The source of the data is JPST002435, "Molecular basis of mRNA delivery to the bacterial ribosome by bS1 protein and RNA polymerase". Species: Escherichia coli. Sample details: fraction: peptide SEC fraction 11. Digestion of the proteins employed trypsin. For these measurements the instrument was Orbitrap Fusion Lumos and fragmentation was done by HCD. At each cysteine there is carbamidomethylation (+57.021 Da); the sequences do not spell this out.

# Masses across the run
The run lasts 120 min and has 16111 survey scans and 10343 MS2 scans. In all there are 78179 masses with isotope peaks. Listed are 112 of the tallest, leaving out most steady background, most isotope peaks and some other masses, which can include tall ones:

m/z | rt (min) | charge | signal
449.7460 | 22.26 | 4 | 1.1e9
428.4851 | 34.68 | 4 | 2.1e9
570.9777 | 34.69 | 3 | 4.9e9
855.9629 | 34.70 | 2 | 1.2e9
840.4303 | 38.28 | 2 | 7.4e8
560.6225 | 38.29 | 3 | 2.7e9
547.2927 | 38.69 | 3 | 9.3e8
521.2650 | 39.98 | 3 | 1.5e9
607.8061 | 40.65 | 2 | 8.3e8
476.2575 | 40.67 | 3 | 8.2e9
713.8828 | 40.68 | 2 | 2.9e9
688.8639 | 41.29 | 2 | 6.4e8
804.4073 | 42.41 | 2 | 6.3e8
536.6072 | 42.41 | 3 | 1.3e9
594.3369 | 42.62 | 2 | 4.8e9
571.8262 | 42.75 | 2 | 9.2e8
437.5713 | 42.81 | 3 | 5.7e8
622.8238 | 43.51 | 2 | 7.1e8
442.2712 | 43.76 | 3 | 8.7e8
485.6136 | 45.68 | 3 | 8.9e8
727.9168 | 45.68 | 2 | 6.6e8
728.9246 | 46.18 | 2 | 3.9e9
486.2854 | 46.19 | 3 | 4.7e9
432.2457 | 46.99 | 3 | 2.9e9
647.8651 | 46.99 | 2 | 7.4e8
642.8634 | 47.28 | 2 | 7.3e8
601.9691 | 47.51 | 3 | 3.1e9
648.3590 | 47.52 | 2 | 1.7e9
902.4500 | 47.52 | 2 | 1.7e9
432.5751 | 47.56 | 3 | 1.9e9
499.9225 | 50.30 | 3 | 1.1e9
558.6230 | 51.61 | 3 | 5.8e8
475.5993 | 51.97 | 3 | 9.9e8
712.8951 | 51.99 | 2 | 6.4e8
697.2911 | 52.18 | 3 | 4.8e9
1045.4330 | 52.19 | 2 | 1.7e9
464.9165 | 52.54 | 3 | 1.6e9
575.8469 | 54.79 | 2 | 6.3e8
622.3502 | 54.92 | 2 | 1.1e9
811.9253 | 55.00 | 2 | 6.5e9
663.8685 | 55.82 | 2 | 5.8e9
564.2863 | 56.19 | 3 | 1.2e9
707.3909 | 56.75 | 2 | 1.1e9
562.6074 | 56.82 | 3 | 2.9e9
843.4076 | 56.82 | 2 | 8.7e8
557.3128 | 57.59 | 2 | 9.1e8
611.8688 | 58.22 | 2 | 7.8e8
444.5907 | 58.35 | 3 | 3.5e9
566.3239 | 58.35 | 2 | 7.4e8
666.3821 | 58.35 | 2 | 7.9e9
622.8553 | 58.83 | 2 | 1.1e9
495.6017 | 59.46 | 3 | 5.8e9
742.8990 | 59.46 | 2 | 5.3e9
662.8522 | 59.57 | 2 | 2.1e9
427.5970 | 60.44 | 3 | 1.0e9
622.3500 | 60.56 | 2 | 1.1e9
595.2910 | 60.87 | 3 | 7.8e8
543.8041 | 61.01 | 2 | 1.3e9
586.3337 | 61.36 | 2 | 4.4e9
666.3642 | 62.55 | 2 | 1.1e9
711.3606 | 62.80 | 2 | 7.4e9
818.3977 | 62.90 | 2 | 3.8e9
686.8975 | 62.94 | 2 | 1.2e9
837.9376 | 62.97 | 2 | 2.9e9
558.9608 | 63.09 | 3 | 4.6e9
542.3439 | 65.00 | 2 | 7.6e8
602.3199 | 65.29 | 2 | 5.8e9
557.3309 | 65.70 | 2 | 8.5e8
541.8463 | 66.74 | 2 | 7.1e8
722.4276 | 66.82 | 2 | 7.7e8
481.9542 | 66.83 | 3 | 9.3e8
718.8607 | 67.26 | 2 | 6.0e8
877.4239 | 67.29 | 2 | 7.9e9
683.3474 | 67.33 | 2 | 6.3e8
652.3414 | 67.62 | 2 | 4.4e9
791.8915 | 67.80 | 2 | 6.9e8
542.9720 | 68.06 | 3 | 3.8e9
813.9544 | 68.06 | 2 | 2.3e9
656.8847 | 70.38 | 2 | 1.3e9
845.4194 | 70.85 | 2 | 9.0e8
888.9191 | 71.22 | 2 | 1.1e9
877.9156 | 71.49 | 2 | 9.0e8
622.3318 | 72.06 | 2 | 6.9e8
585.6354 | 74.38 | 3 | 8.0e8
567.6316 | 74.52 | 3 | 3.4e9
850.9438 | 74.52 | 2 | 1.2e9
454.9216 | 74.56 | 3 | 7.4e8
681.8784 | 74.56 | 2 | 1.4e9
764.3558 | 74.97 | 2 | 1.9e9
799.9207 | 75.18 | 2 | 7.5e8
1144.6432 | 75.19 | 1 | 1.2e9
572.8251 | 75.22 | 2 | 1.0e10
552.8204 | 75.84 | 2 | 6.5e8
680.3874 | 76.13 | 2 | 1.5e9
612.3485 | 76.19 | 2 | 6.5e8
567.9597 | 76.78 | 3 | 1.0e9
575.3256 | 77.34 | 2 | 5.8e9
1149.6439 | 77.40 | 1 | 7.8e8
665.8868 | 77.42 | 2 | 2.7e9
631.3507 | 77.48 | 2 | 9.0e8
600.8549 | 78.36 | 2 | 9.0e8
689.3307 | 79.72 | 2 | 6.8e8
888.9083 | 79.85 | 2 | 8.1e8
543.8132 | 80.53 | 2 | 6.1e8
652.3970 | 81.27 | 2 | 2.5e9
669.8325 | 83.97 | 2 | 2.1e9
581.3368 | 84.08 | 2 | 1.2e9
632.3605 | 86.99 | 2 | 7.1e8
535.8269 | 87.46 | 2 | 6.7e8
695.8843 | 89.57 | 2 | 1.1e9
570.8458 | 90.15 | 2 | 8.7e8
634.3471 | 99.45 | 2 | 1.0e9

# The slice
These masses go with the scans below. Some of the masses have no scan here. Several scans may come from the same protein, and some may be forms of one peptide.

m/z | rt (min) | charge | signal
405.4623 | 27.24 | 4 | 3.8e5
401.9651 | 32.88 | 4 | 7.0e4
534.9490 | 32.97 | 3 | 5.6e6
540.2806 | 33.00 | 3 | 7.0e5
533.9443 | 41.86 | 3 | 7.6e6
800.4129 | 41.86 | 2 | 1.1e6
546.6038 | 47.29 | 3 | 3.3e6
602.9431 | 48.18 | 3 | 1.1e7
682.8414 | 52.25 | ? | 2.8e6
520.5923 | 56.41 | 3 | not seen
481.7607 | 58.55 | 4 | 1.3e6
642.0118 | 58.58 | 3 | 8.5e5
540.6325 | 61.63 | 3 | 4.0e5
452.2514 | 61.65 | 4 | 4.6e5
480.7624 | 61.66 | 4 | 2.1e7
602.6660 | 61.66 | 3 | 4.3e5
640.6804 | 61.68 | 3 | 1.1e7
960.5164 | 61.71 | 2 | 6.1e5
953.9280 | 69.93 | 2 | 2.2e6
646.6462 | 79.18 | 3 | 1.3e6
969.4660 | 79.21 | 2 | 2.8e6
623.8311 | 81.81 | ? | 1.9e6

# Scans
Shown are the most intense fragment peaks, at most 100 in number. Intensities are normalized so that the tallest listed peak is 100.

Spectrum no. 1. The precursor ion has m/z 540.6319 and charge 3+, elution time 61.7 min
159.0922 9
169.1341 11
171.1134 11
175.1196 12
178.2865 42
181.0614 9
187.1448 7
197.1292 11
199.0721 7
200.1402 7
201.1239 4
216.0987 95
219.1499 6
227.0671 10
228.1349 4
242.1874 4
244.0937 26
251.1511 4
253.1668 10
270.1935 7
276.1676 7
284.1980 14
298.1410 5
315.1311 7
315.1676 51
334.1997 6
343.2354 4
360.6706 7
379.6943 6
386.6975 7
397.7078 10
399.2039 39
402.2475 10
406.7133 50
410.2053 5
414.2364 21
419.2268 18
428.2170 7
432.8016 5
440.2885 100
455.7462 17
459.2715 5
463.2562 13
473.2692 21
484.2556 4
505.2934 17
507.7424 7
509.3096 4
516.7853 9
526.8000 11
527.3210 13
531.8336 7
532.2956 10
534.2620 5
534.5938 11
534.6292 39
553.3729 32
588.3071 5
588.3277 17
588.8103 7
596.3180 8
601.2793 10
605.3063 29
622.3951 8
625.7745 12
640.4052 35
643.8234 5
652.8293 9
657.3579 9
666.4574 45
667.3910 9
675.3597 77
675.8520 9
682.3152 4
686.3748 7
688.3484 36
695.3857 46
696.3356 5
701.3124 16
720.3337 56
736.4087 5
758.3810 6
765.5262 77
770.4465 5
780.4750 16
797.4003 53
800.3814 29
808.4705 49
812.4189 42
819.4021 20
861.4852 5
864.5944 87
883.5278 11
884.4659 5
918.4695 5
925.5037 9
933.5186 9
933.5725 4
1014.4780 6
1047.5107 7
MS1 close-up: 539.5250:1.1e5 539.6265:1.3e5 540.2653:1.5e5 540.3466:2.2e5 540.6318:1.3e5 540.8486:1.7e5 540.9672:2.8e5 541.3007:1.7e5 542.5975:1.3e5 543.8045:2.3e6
Matches:
- LRPGDGVIHSWLNR (prob. 99%)
Identified fragments:
  175.1196 y1
  402.2475 y3
  588.3277 y4
  675.3597 y5
  812.4189 y6
  406.7133 y6²⁺
  925.5037 y7
  463.2562 y7²⁺
  675.8520 y12²⁺
  270.1935 b2
  596.3180 b6
  695.3857 b7
  808.4705 b8
  473.2692 b9²⁺
  516.7853 b10²⁺
  397.7078 y6-H2O²⁺
  532.2956 y9-H2O²⁺
  253.1668 b2-NH3
  667.3910 a7
  780.4750 a8
  534.6292 precursor-H2O³⁺
  159.0922 W immonium

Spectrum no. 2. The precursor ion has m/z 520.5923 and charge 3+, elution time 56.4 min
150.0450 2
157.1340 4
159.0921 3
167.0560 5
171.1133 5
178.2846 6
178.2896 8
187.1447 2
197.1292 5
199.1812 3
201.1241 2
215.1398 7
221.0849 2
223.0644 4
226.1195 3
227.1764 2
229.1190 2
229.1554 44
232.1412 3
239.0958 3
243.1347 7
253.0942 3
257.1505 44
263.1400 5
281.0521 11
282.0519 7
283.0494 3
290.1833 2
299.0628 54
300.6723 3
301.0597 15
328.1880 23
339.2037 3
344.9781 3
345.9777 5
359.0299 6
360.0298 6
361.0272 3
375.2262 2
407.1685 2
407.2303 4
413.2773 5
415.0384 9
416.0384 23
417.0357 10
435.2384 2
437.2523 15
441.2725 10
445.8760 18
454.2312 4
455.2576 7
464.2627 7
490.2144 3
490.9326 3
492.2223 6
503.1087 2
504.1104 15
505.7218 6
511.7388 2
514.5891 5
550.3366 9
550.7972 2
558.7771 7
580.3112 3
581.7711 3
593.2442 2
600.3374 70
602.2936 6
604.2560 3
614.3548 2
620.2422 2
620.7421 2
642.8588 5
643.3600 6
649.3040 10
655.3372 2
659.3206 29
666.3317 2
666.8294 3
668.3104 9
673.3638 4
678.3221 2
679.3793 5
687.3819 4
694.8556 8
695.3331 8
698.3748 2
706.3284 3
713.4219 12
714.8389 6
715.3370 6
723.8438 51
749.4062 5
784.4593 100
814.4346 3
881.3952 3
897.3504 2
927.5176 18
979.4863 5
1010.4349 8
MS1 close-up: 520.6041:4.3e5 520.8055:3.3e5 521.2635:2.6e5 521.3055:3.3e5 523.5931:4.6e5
Matches:
- LGWSHGDQEIFTR(me) (prob. 85%)
- something else (prob. 15%)
Identified fragments:
  290.1833 y2
  437.2523 y3
  550.3366 y4
  679.3793 y5
  979.4863 y8
  558.7771 y9²⁺
  602.2936 y10²⁺
  695.3331 y11²⁺
  723.8438 y12²⁺
  171.1133 b2
  881.3952 b8
  1010.4349 b9
  505.7218 b9²⁺
  714.8389 y12-H2O²⁺
  715.3370 y12-NH3²⁺
  514.5891 precursor-H2O³⁺
  159.0921 W immonium

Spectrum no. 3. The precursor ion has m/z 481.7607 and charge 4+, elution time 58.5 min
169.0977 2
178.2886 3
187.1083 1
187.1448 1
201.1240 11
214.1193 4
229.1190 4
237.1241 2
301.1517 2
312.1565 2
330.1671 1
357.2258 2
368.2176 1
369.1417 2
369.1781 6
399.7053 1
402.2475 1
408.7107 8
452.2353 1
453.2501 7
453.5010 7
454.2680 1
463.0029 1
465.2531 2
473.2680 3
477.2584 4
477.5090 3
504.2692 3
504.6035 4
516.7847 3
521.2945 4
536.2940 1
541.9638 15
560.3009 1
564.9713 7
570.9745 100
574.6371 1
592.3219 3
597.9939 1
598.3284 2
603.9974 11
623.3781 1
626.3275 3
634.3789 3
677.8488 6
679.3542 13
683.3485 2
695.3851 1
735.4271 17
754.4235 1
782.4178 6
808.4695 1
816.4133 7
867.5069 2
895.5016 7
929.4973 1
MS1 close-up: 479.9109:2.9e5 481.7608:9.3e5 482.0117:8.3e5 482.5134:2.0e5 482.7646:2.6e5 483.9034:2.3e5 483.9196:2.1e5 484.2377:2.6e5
Matches:
- GGVSLRPGDGVIHSW(kyn)LNR (prob. 90%)
Identified fragments:
  402.2475 y3
  592.3219 y4
  679.3542 y5
  816.4133 y6
  408.7107 y6²⁺
  929.4973 y7
  465.2531 y7²⁺
  677.8488 y12²⁺
  452.2353 y12³⁺
  504.2692 y13³⁺
  541.9638 y14³⁺
  570.9745 y15³⁺
  603.9974 y16³⁺
  453.2501 y16⁴⁺
  214.1193 b3
  301.1517 b4
  399.7053 y6-H2O²⁺
  477.2584 precursor-H2O⁴⁺
  477.5090 precursor-NH3⁴⁺
  169.0977 int VS-H2O
  187.1083 int VS
  201.1240 int SL
  357.2258 int SLR
  453.5010 y16⁴⁺ iso1
  504.6035 y13³⁺ iso1

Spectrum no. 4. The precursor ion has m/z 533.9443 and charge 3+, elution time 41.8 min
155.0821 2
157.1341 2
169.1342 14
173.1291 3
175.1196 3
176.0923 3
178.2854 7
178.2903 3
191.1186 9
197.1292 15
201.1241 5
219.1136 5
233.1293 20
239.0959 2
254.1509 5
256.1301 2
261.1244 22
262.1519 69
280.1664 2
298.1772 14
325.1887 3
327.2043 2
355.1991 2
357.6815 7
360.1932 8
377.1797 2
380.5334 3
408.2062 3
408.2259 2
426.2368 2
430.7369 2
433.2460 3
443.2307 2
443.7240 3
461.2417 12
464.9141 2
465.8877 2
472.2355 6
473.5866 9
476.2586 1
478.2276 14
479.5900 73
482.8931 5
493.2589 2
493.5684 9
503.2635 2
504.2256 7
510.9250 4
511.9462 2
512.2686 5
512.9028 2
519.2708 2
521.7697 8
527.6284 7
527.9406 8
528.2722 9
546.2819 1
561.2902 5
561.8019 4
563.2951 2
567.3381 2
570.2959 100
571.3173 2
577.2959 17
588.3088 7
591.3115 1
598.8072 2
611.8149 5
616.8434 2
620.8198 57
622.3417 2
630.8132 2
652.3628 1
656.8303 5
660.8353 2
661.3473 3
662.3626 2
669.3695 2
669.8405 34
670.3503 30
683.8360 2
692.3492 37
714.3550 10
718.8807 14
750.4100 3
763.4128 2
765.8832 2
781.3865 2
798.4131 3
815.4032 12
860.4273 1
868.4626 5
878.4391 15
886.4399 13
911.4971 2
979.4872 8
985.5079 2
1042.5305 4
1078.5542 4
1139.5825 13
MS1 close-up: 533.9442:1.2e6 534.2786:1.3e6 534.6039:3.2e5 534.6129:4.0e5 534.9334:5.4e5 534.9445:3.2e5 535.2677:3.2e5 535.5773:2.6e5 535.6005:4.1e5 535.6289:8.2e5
Matches:
- YPVTPGVATHVTDSR (prob. 99%)
Identified fragments:
  175.1196 y1
  262.1519 y2
  377.1797 y3
  478.2276 y4
  577.2959 y5
  714.3550 y6
  357.6815 y6²⁺
  815.4032 y7
  408.2062 y7²⁺
  886.4399 y8
  443.7240 y8²⁺
  985.5079 y9
  493.2589 y9²⁺
  1042.5305 y10
  521.7697 y10²⁺
  1139.5825 y11
  570.2959 y11²⁺
  620.8198 y12²⁺
  670.3503 y13²⁺
  718.8807 y14²⁺
  479.5900 y14³⁺
  261.1244 b2
  360.1932 b3
  461.2417 b4
  512.2686 b10²⁺
  561.8019 b11²⁺
  669.8405 b13²⁺
  561.2902 y11-H2O²⁺
  611.8149 y12-H2O²⁺
  661.3473 y13-H2O²⁺
  443.2307 b4-H2O
  868.4626 b9-H2O
  503.2635 b10-H2O²⁺
  660.8353 b13-H2O²⁺
  233.1293 a2
  433.2460 a4
  527.9406 precursor-H2O³⁺
  528.2722 precursor-NH3³⁺
  155.0821 int PG
  169.1342 int PV-CO
  173.1291 int VT-CO
  197.1292 int PV
  201.1241 int VT
  254.1509 int PGV
  256.1301 int TPG
  280.1664 int PVT-H2O
  298.1772 int PVT
  325.1887 int PGVA
  355.1991 int VTPG
  426.2368 int PGVAT
  563.2951 int PGVATH

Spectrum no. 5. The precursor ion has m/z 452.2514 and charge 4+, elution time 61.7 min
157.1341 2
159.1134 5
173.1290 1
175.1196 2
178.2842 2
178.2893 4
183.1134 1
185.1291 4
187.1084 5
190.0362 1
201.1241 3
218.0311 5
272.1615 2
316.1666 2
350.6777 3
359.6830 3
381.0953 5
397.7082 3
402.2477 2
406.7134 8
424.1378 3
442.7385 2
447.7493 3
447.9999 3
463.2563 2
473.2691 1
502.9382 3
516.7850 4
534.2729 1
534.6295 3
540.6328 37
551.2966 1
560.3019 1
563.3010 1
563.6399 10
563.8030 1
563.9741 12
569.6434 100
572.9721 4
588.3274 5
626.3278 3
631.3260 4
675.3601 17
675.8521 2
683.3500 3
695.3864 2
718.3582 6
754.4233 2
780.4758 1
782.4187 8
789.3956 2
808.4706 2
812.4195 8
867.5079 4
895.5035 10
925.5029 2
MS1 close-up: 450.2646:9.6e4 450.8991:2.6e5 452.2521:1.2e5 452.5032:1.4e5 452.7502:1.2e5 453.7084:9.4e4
Relative to scan 1, the neutral mass is about 186.10 Da heavier. The two peak together, so the shorter may have broken off the longer in the ion source. Shared peaks include scan 1's y3, y4, y5, y6, y6²⁺, y7, y7²⁺ and y12²⁺. Shifted by that mass: scan 1's b6 to 782.4187 (b8 here).
Matches:
- VSLRPGDGVIHSWLNR (prob. 99%)
Identified fragments:
  175.1196 y1
  402.2477 y3
  588.3274 y4
  675.3601 y5
  812.4195 y6
  406.7134 y6²⁺
  925.5029 y7
  463.2563 y7²⁺
  675.8521 y12²⁺
  502.9382 y13³⁺
  540.6328 y14³⁺
  569.6434 y15³⁺
  187.1084 b2
  782.4187 b8
  397.7082 y6-H2O²⁺
  159.1134 a2
  754.4233 a8
  447.7493 precursor-H2O⁴⁺
  447.9999 precursor-NH3⁴⁺
  173.1290 int SL-CO
  183.1134 int SL-H2O
  201.1241 int SL

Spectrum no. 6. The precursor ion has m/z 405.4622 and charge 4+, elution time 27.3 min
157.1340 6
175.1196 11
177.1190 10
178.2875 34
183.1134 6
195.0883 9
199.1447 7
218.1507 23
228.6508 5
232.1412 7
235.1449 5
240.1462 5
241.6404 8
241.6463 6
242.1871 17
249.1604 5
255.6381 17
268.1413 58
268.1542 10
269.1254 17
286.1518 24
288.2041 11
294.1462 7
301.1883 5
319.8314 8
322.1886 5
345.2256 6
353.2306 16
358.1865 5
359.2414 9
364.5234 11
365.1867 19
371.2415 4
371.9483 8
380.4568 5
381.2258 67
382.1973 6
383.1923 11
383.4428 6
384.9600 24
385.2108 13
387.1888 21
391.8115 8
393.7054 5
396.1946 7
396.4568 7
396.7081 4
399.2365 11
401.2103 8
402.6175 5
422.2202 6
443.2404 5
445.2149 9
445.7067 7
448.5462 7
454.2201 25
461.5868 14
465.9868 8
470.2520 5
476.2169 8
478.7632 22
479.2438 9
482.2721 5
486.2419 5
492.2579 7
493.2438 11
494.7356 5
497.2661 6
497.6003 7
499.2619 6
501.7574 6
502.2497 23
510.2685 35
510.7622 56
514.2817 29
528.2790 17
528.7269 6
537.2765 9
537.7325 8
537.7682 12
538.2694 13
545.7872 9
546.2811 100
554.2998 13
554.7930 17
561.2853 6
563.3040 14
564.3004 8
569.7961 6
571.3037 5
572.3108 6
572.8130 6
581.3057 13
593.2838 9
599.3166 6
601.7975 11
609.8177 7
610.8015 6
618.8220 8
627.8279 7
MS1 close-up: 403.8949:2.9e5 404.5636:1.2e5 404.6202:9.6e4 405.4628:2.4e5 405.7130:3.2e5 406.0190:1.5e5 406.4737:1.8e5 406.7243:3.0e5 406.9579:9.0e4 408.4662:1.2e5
Matches:
- ERLEALREEQM(ox)AK (prob. 99%)
Identified fragments:
  218.1507 y2
  365.1867 y3
  493.2438 y4
  454.2201 y7²⁺
  510.7622 y8²⁺
  546.2811 y9²⁺
  364.5234 y9³⁺
  610.8015 y10²⁺
  497.2661 y12³⁺
  286.1518 b2
  399.2365 b3
  528.2790 b4
  599.3166 b5
  627.8279 b10²⁺
  301.1883 y3-CH4SO
  476.2169 y4-NH3
  422.2202 y7-CH4SO²⁺
  445.2149 y7-H2O²⁺
  445.7067 y7-NH3²⁺
  478.7632 y8-CH4SO²⁺
  501.7574 y8-H2O²⁺
  502.2497 y8-NH3²⁺
  514.2817 y9-CH4SO²⁺
  537.2765 y9-H2O²⁺
  537.7682 y9-NH3²⁺
  601.7975 y10-H2O²⁺
  268.1413 b2-H2O
  269.1254 b2-NH3
  381.2258 b3-H2O
  510.2685 b4-H2O
  255.6381 b4-H2O²⁺
  581.3057 b5-H2O
  554.7930 b9-H2O²⁺
  618.8220 b10-H2O²⁺
  371.2415 a3
  497.6003 y12³⁺ iso1
  538.2694 y9-NH3²⁺ iso1

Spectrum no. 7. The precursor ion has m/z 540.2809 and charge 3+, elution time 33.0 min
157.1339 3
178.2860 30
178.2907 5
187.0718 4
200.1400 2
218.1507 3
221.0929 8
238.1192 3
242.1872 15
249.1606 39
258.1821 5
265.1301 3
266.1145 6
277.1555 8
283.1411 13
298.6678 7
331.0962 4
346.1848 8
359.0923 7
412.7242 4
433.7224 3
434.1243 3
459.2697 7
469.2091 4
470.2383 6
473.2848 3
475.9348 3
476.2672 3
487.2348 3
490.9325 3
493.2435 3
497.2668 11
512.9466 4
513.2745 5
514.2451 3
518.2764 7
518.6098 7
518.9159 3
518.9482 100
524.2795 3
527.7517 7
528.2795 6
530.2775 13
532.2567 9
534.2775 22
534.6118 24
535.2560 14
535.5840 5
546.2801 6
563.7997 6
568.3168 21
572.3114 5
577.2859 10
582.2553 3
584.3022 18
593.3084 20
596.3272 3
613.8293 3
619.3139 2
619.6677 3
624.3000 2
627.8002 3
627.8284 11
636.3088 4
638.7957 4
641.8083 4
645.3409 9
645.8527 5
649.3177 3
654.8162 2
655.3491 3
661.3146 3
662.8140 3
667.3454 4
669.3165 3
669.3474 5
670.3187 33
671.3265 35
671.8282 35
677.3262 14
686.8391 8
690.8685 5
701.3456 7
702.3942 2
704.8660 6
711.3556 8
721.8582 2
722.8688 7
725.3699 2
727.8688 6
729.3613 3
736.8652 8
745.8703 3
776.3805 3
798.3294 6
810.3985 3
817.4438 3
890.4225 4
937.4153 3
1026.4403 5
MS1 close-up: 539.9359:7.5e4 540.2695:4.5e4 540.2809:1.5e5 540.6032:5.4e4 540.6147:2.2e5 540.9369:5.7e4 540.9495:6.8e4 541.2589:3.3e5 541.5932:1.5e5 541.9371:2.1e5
Same neutral mass as scan 6, in a different charge state, but 6 min later. Shared peaks include that scan's b4, b10²⁺, y2, y4, y9²⁺ and y12³⁺.
Matches:
- ERLEALREEQM(ox)AK (prob. 90%)
Identified fragments:
  218.1507 y2
  493.2435 y4
  546.2801 y9²⁺
  667.3454 y11²⁺
  497.2668 y12³⁺
  528.2795 b4
  563.7997 b9²⁺
  627.8284 b10²⁺
  701.3456 b11²⁺
  736.8652 b12²⁺
  200.1400 y2-H2O
  619.3139 b10-NH3²⁺
  518.9482 precursor-CH4SO³⁺
  534.2775 precursor-H2O³⁺
  534.6118 precursor-H2O³⁺ iso1

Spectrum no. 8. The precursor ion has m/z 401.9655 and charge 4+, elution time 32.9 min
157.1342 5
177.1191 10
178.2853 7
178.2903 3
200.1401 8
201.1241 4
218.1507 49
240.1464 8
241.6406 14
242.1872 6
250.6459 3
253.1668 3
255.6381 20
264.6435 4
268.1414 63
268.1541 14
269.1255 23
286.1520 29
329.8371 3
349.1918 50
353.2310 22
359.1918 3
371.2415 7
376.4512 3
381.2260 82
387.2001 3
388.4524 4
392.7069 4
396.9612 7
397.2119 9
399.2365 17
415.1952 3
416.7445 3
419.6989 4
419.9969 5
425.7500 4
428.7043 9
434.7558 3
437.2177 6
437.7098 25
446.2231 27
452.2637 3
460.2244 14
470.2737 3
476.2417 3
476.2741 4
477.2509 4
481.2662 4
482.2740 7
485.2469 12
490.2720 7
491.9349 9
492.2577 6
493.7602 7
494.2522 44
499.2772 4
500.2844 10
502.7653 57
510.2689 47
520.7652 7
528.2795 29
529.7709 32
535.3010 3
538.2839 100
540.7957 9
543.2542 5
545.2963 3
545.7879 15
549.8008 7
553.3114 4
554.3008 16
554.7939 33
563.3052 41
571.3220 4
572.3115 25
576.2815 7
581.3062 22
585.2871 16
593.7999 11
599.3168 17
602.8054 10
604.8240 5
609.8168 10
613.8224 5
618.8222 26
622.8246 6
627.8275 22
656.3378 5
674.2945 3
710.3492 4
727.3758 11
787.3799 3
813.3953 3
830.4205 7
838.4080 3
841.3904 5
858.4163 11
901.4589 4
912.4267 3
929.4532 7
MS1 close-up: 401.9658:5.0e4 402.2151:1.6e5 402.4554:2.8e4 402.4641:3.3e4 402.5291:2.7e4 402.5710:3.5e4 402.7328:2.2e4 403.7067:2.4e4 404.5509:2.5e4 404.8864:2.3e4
Matches:
- ERLEALREEQMAK via the M+2 peak (prob. 99%)
Identified fragments:
  218.1507 y2
  349.1918 y3
  477.2509 y4
  446.2231 y7²⁺
  502.7653 y8²⁺
  538.2839 y9²⁺
  359.1918 y9³⁺
  602.8054 y10²⁺
  491.9349 y12³⁺
  286.1520 b2
  399.2365 b3
  528.2795 b4
  264.6435 b4²⁺
  599.3168 b5
  434.7558 b7²⁺
  499.2772 b8²⁺
  627.8275 b10²⁺
  200.1401 y2-H2O
  201.1241 y2-NH3
  460.2244 y4-NH3
  437.2177 y7-H2O²⁺
  437.7098 y7-NH3²⁺
  493.7602 y8-H2O²⁺
  494.2522 y8-NH3²⁺
  529.7709 y9-NH3²⁺
  593.7999 y10-H2O²⁺
  268.1414 b2-H2O
  269.1255 b2-NH3
  381.2260 b3-H2O
  510.2689 b4-H2O
  255.6381 b4-H2O²⁺
  581.3062 b5-H2O
  425.7500 b7-H2O²⁺
  490.2720 b8-H2O²⁺
  554.7939 b9-H2O²⁺
  618.8222 b10-H2O²⁺
  371.2415 a3
  500.2844 a4
  571.3220 a5
  396.9612 precursor-H2O⁴⁺
  415.1952 int REE
  470.2737 int RLEA
  543.2542 int REEQ
  397.2119 precursor-H2O⁴⁺ iso1

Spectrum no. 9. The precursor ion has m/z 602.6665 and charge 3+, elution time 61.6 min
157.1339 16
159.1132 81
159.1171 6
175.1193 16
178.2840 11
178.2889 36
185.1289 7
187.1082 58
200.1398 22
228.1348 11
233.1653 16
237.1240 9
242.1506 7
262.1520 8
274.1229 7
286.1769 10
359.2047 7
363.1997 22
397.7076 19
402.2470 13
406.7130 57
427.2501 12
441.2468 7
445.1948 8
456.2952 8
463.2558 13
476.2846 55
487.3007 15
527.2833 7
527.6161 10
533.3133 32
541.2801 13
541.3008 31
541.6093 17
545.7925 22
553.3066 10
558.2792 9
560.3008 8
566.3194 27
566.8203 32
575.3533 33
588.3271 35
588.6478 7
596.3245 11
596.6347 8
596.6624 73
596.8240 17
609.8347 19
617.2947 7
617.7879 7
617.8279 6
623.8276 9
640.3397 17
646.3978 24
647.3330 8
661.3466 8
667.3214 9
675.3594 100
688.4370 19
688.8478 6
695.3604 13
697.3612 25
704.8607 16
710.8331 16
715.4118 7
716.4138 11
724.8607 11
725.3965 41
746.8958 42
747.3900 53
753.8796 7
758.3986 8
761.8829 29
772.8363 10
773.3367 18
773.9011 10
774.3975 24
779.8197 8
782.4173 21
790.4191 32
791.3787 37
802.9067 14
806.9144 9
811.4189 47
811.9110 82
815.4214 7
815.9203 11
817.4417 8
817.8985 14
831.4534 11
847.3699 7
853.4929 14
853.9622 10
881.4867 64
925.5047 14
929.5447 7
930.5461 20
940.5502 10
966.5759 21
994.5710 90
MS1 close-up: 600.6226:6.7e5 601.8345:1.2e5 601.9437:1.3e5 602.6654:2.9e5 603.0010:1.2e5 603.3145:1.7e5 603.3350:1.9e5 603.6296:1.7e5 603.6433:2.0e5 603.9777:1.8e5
The same neutral mass as scan 5, at another charge and at about the same time. The peaks in common include scan 5's b8, y1, y3, y4, y5, y6²⁺, y7 and y7²⁺.
Matches:
- VSLRPGDGVIHSWLNR (prob. 99%)
Identified fragments:
  175.1193 y1
  402.2470 y3
  588.3271 y4
  675.3594 y5
  406.7130 y6²⁺
  925.5047 y7
  463.2558 y7²⁺
  541.3008 y9²⁺
  853.9622 y15²⁺
  187.1082 b2
  456.2952 b4
  725.3965 b7
  363.1997 b7²⁺
  782.4173 b8
  881.4867 b9
  441.2468 b9²⁺
  994.5710 b10
  566.3194 b11²⁺
  609.8347 b12²⁺
  397.7076 y6-H2O²⁺
  159.1132 a2
  853.4929 a9
  966.5759 a10
  596.6624 precursor-H2O³⁺
  566.8203 b11²⁺ iso1

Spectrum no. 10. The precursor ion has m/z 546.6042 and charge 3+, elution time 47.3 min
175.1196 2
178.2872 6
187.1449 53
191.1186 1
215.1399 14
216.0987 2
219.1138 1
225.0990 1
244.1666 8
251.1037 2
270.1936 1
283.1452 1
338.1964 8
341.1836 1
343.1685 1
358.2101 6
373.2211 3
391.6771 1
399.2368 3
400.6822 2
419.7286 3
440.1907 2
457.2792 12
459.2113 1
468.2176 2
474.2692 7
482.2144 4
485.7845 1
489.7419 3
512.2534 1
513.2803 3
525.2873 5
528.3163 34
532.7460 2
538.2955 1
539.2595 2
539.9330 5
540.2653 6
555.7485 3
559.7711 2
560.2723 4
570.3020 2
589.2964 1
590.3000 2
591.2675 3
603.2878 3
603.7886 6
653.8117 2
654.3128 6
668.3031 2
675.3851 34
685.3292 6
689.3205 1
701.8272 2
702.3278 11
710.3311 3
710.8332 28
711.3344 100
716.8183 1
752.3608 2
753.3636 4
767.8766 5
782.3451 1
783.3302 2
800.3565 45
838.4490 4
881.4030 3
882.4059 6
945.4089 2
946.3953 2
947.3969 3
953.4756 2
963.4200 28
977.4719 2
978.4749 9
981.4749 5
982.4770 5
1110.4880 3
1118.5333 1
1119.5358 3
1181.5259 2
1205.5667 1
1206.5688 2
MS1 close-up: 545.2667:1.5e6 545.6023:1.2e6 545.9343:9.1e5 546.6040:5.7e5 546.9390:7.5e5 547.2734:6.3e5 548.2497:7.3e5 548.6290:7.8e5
Matches:
- RLENGDDYFAVNPK (prob. 99%)
Identified fragments:
  244.1666 y2
  358.2101 y3
  457.2792 y4
  528.3163 y5
  675.3851 y6
  338.1964 y6²⁺
  838.4490 y7
  419.7286 y7²⁺
  953.4756 y8
  270.1936 b2
  399.2368 b3
  513.2803 b4
  570.3020 b5
  685.3292 b6
  343.1685 b6²⁺
  800.3565 b7
  400.6822 b7²⁺
  963.4200 b8
  482.2144 b8²⁺
  1110.4880 b9
  555.7485 b9²⁺
  1181.5259 b10
  591.2675 b10²⁺
  341.1836 y3-NH3
  191.1186 b3-H2O²⁺
  668.3031 b6-NH3
  782.3451 b7-H2O
  783.3302 b7-NH3
  391.6771 b7-H2O²⁺
  945.4089 b8-H2O
  946.3953 b8-NH3
  219.1138 int FA

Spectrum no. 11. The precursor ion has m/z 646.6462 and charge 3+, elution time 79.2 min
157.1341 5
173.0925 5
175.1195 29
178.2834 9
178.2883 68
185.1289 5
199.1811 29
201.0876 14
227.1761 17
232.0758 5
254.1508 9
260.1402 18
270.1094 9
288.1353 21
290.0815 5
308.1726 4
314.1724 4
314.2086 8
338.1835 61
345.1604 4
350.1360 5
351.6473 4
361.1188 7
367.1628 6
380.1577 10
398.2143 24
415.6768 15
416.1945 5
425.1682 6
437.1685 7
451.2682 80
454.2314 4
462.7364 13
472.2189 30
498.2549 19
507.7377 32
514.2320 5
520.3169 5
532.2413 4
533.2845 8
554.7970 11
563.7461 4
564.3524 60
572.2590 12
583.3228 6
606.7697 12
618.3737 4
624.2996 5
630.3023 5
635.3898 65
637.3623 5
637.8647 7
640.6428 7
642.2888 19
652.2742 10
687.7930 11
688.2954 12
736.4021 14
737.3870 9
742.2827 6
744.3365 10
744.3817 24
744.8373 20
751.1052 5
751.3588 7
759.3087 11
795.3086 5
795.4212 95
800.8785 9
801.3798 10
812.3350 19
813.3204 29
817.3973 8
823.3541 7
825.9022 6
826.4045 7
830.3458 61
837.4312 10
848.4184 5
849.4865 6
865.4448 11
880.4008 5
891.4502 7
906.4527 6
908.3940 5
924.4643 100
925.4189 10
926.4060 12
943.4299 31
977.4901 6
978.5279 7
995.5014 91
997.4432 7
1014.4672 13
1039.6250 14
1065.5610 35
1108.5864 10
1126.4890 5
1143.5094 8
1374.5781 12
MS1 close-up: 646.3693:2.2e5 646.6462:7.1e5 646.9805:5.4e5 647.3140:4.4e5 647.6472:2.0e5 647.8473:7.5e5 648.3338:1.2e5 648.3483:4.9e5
Matches:
- TWQDNGGALAECAILYR (prob. 99%)
Identified fragments:
  175.1195 y1
  338.1835 y2
  451.2682 y3
  564.3524 y4
  635.3898 y5
  795.4212 y6
  398.2143 y6²⁺
  924.4643 y7
  462.7364 y7²⁺
  995.5014 y8
  498.2549 y8²⁺
  1108.5864 y9
  554.7970 y9²⁺
  825.9022 y15²⁺
  288.1353 b2
  416.1945 b3
  759.3087 b7
  830.3458 b8
  943.4299 b9
  1014.4672 b10
  1143.5094 b11
  1374.5781 b13
  906.4527 y7-H2O
  977.4901 y8-H2O
  742.2827 b7-NH3
  812.3350 b8-H2O
  813.3204 b8-NH3
  925.4189 b9-H2O
  926.4060 b9-NH3
  997.4432 b10-NH3
  1126.4890 b11-NH3
  260.1402 a2
  640.6428 precursor-H2O³⁺
  157.1341 int AL-CO
  173.0925 int AE-CO
  185.1289 int AL
  199.1811 int IL-CO
  201.0876 int AE
  227.1761 int IL
  232.0758 int CA
  290.0815 int EC
  314.1724 int LAE
  345.1604 int CAI
  361.1188 int AEC
  826.4045 y15²⁺ iso1

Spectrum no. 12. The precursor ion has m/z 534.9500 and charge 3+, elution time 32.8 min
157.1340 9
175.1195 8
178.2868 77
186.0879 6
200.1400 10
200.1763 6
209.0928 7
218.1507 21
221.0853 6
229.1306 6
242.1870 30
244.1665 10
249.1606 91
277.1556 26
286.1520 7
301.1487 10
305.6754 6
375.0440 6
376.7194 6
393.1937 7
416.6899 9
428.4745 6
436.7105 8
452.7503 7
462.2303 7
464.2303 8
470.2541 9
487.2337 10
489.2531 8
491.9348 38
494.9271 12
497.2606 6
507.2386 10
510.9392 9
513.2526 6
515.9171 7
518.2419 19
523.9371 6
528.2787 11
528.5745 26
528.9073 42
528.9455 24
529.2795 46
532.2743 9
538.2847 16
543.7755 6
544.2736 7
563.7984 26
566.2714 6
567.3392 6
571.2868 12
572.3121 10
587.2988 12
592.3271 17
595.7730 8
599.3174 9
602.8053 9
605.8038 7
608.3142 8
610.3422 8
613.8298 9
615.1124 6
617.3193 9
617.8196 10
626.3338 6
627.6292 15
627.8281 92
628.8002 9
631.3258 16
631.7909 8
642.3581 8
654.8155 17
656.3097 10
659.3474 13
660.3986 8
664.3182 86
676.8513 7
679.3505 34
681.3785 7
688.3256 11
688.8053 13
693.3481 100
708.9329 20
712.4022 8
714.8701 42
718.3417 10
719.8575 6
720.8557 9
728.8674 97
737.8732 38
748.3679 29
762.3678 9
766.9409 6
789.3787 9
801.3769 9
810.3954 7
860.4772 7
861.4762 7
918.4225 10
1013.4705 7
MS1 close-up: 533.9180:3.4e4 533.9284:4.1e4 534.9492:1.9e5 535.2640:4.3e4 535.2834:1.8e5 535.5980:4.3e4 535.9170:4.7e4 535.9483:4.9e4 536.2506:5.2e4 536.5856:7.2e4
Compared with scan 6, the neutral mass is about 15.99 Da lighter. Shared peaks include scan 6's b2, b4, b5, b10²⁺ and y2. Moved by the same mass, divided by the ion's charge: scan 6's y9²⁺ to 538.2847, y10²⁺ to 602.8053, y12³⁺ to 491.9348.
Matches:
- ERLEALREEQMAK (prob. 99%)
Identified fragments:
  218.1507 y2
  538.2847 y9²⁺
  602.8053 y10²⁺
  659.3474 y11²⁺
  491.9348 y12³⁺
  286.1520 b2
  528.2787 b4
  599.3174 b5
  712.4022 b6
  563.7984 b9²⁺
  627.8281 b10²⁺
  693.3481 b11²⁺
  728.8674 b12²⁺
  200.1400 y2-H2O
  719.8575 b12-H2O²⁺
  528.9455 precursor-H2O³⁺
  529.2795 precursor-H2O³⁺ iso1
Likely co-fragmented peptide: YIADKHNMLGGCPK, 3+, precursor 535.26. Ions: y2 244.1665, b2 277.1556, y5 518.2419, y6 631.3258, y7 762.3678, y9 1013.4705

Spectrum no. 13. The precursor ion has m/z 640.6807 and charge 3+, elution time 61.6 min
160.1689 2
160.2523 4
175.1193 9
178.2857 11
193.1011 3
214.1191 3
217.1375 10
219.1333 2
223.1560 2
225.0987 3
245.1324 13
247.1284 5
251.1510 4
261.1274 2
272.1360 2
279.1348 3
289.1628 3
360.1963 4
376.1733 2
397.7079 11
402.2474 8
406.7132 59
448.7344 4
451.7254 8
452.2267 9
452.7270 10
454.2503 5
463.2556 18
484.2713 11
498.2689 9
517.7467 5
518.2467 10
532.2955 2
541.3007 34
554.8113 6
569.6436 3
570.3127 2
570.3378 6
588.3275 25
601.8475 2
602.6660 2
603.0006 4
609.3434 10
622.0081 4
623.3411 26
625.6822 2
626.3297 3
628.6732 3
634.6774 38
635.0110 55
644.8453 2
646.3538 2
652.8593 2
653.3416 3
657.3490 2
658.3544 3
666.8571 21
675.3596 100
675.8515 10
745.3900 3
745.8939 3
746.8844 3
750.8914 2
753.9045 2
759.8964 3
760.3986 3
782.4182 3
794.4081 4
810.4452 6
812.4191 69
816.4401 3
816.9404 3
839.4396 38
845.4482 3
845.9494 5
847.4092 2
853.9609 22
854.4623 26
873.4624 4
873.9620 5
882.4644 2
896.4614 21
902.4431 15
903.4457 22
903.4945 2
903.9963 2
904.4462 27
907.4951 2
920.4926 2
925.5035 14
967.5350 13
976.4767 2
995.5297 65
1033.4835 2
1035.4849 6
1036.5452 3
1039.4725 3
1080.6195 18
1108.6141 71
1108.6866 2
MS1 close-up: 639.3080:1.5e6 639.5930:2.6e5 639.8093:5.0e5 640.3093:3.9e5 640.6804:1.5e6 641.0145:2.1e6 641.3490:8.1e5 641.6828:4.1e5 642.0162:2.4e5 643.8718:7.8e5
Compared with scan 3, this peptide measures about 3.99 Da lighter. Shared peaks include scan 3's b3 and y3. Shifted by that mass, divided by the ion's charge: that scan's y4 to 588.3275, y5 to 675.3596, y6 to 812.4191, y6²⁺ to 406.7132, y7 to 925.5035.
Matches:
- GGVSLRPGDGVIHSWLNR (prob. 99%)
Identified fragments:
  175.1193 y1
  289.1628 y2
  402.2474 y3
  588.3275 y4
  675.3596 y5
  812.4191 y6
  406.7132 y6²⁺
  925.5035 y7
  463.2556 y7²⁺
  541.3007 y9²⁺
  675.8515 y12²⁺
  753.9045 y13²⁺
  810.4452 y14²⁺
  853.9609 y15²⁺
  569.6436 y15³⁺
  903.4945 y16²⁺
  602.6660 y16³⁺
  214.1191 b3
  570.3378 b6
  839.4396 b9
  896.4614 b10
  448.7344 b10²⁺
  995.5297 b11
  498.2689 b11²⁺
  1108.6141 b12
  554.8113 b12²⁺
  623.3411 b13²⁺
  666.8571 b14²⁺
  759.8964 b15²⁺
  816.4401 b16²⁺
  873.4624 b17²⁺
  272.1360 y2-NH3
  570.3127 y4-H2O
  657.3490 y5-H2O
  794.4081 y6-H2O
  397.7079 y6-H2O²⁺
  907.4951 y7-H2O
  454.2503 y7-H2O²⁺
  532.2955 y9-H2O²⁺
  745.3900 y13-NH3²⁺
  845.4482 y15-NH3²⁺
  750.8914 b15-H2O²⁺
  967.5350 a11
  1080.6195 a12
  634.6774 precursor-H2O³⁺
  635.0110 precursor-NH3³⁺
  223.1560 int IH-CO
  225.0987 int HS
  251.1510 int IH
  603.0006 y16³⁺ iso1
  745.8939 y13-NH3²⁺ iso1
  760.3986 b15²⁺ iso1
  816.9404 b16²⁺ iso1
  845.9494 y15-NH3²⁺ iso1
  854.4623 y15²⁺ iso1
  873.9620 b17²⁺ iso1
  903.9963 y16²⁺ iso1

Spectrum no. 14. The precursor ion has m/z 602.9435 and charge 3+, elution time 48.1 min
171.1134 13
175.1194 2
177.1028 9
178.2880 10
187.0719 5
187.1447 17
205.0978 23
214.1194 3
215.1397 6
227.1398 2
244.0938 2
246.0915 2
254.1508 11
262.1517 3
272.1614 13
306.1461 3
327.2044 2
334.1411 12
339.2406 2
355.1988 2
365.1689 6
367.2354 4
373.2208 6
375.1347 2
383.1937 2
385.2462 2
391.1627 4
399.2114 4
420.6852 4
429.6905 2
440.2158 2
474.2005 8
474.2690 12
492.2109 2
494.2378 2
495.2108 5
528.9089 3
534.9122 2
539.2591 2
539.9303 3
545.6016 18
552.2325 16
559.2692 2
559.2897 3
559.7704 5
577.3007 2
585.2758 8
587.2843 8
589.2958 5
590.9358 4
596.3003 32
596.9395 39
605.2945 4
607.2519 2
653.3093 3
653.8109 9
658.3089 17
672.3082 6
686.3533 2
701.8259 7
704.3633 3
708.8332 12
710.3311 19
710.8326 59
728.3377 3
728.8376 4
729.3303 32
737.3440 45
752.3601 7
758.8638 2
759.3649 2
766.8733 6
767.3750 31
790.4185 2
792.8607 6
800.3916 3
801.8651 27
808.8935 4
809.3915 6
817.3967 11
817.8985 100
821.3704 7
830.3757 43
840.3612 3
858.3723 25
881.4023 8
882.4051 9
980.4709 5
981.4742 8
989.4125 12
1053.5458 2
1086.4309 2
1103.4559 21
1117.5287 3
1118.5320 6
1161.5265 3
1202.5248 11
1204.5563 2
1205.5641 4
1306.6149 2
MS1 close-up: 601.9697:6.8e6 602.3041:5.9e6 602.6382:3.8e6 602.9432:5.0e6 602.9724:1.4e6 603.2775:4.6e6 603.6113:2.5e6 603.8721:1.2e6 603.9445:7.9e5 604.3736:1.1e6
Matches:
- FGEGTIVNMEGSGEHSR (prob. 99%)
Identified fragments:
  175.1194 y1
  262.1517 y2
  399.2114 y3
  585.2758 y5
  672.3082 y6
  729.3303 y7
  365.1689 y7²⁺
  858.3723 y8
  429.6905 y8²⁺
  989.4125 y9
  495.2108 y9²⁺
  1103.4559 y10
  552.2325 y10²⁺
  1202.5248 y11
  658.3089 y12²⁺
  708.8332 y13²⁺
  737.3440 y14²⁺
  801.8651 y15²⁺
  534.9122 y15³⁺
  830.3757 y16²⁺
  205.0978 b2
  334.1411 b3
  391.1627 b4
  492.2109 b5
  605.2945 b6
  704.3633 b7
  840.3612 y8-H2O
  420.6852 y8-H2O²⁺
  1086.4309 y10-NH3
  728.3377 y14-H2O²⁺
  728.8376 y14-NH3²⁺
  792.8607 y15-H2O²⁺
  821.3704 y16-H2O²⁺
  474.2005 b5-H2O
  587.2843 b6-H2O
  686.3533 b7-H2O
  800.3916 b8-H2O
  177.1028 a2
  306.1461 a3
  577.3007 a6
  596.9395 precursor-H2O³⁺
  187.0719 int GE
  187.1447 int TI-CO
  214.1194 int VN
  215.1397 int TI
  244.0938 int GEG
  246.0915 int NM
  327.2044 int IVN
  375.1347 int NME
Likely co-fragmented peptide: GITINTSHVEYDTPTR, 3+, precursor 601.97. Ions: b2 171.1134, b3 272.1614, y3 373.2208, b4 385.2462, y4 474.2690, y5 589.2958, y6 752.3601, y7 881.4023, y8 980.4709, y9 1117.5287, y10 1204.5563

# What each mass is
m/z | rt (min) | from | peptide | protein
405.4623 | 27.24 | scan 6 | ERLEALREEQM(ox)AK | gltX
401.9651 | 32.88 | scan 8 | ERLEALREEQMAK via the M+2 peak | gltX
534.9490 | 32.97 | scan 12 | ERLEALREEQMAK | gltX
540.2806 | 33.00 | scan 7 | ERLEALREEQM(ox)AK | gltX
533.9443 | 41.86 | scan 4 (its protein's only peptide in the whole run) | YPVTPGVATHVTDSR | aroH (rests on one peptide)
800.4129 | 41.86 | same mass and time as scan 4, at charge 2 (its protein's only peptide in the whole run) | YPVTPGVATHVTDSR | aroH (rests on one peptide)
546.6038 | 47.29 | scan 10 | RLENGDDYFAVNPK | gstA
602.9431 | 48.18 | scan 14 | FGEGTIVNMEGSGEHSR | uvrD
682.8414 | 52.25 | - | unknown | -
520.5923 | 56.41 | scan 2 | LGWSHGDQEIFTR(me) | gltX
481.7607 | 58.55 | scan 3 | GGVSLRPGDGVIHSW(kyn)LNR | acnB
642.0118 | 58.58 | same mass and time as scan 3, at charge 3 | GGVSLRPGDGVIHSW(kyn)LNR | acnB
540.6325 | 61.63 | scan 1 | LRPGDGVIHSWLNR | acnB
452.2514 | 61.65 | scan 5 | VSLRPGDGVIHSWLNR | acnB
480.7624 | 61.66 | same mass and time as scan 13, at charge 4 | GGVSLRPGDGVIHSWLNR | acnB
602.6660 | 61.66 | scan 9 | VSLRPGDGVIHSWLNR | acnB
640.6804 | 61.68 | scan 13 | GGVSLRPGDGVIHSWLNR | acnB
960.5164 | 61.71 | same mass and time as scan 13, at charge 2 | GGVSLRPGDGVIHSWLNR | acnB
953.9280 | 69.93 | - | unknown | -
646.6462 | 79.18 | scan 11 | TWQDNGGALAECAILYR | uvrD
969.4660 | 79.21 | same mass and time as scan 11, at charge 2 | TWQDNGGALAECAILYR | uvrD
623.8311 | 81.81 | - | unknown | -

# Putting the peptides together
- Scans 1, 3, 5, 9 and 13: 3 peptides of Aconitate hydratase B (acnB, P36683). These scans cover residues 468-485 of its 865 residues.
- Scans 2, 6, 7, 8 and 12: 2 peptides of Glutamate--tRNA ligase (gltX, Q8XBN2). These scans cover residues 103-115 and 267-279 of its 471 residues.
- Scans 11 and 14: 2 peptides of DNA helicase II (uvrD, P03018). These scans cover residues 339-355 and 681-697 of its 720 residues.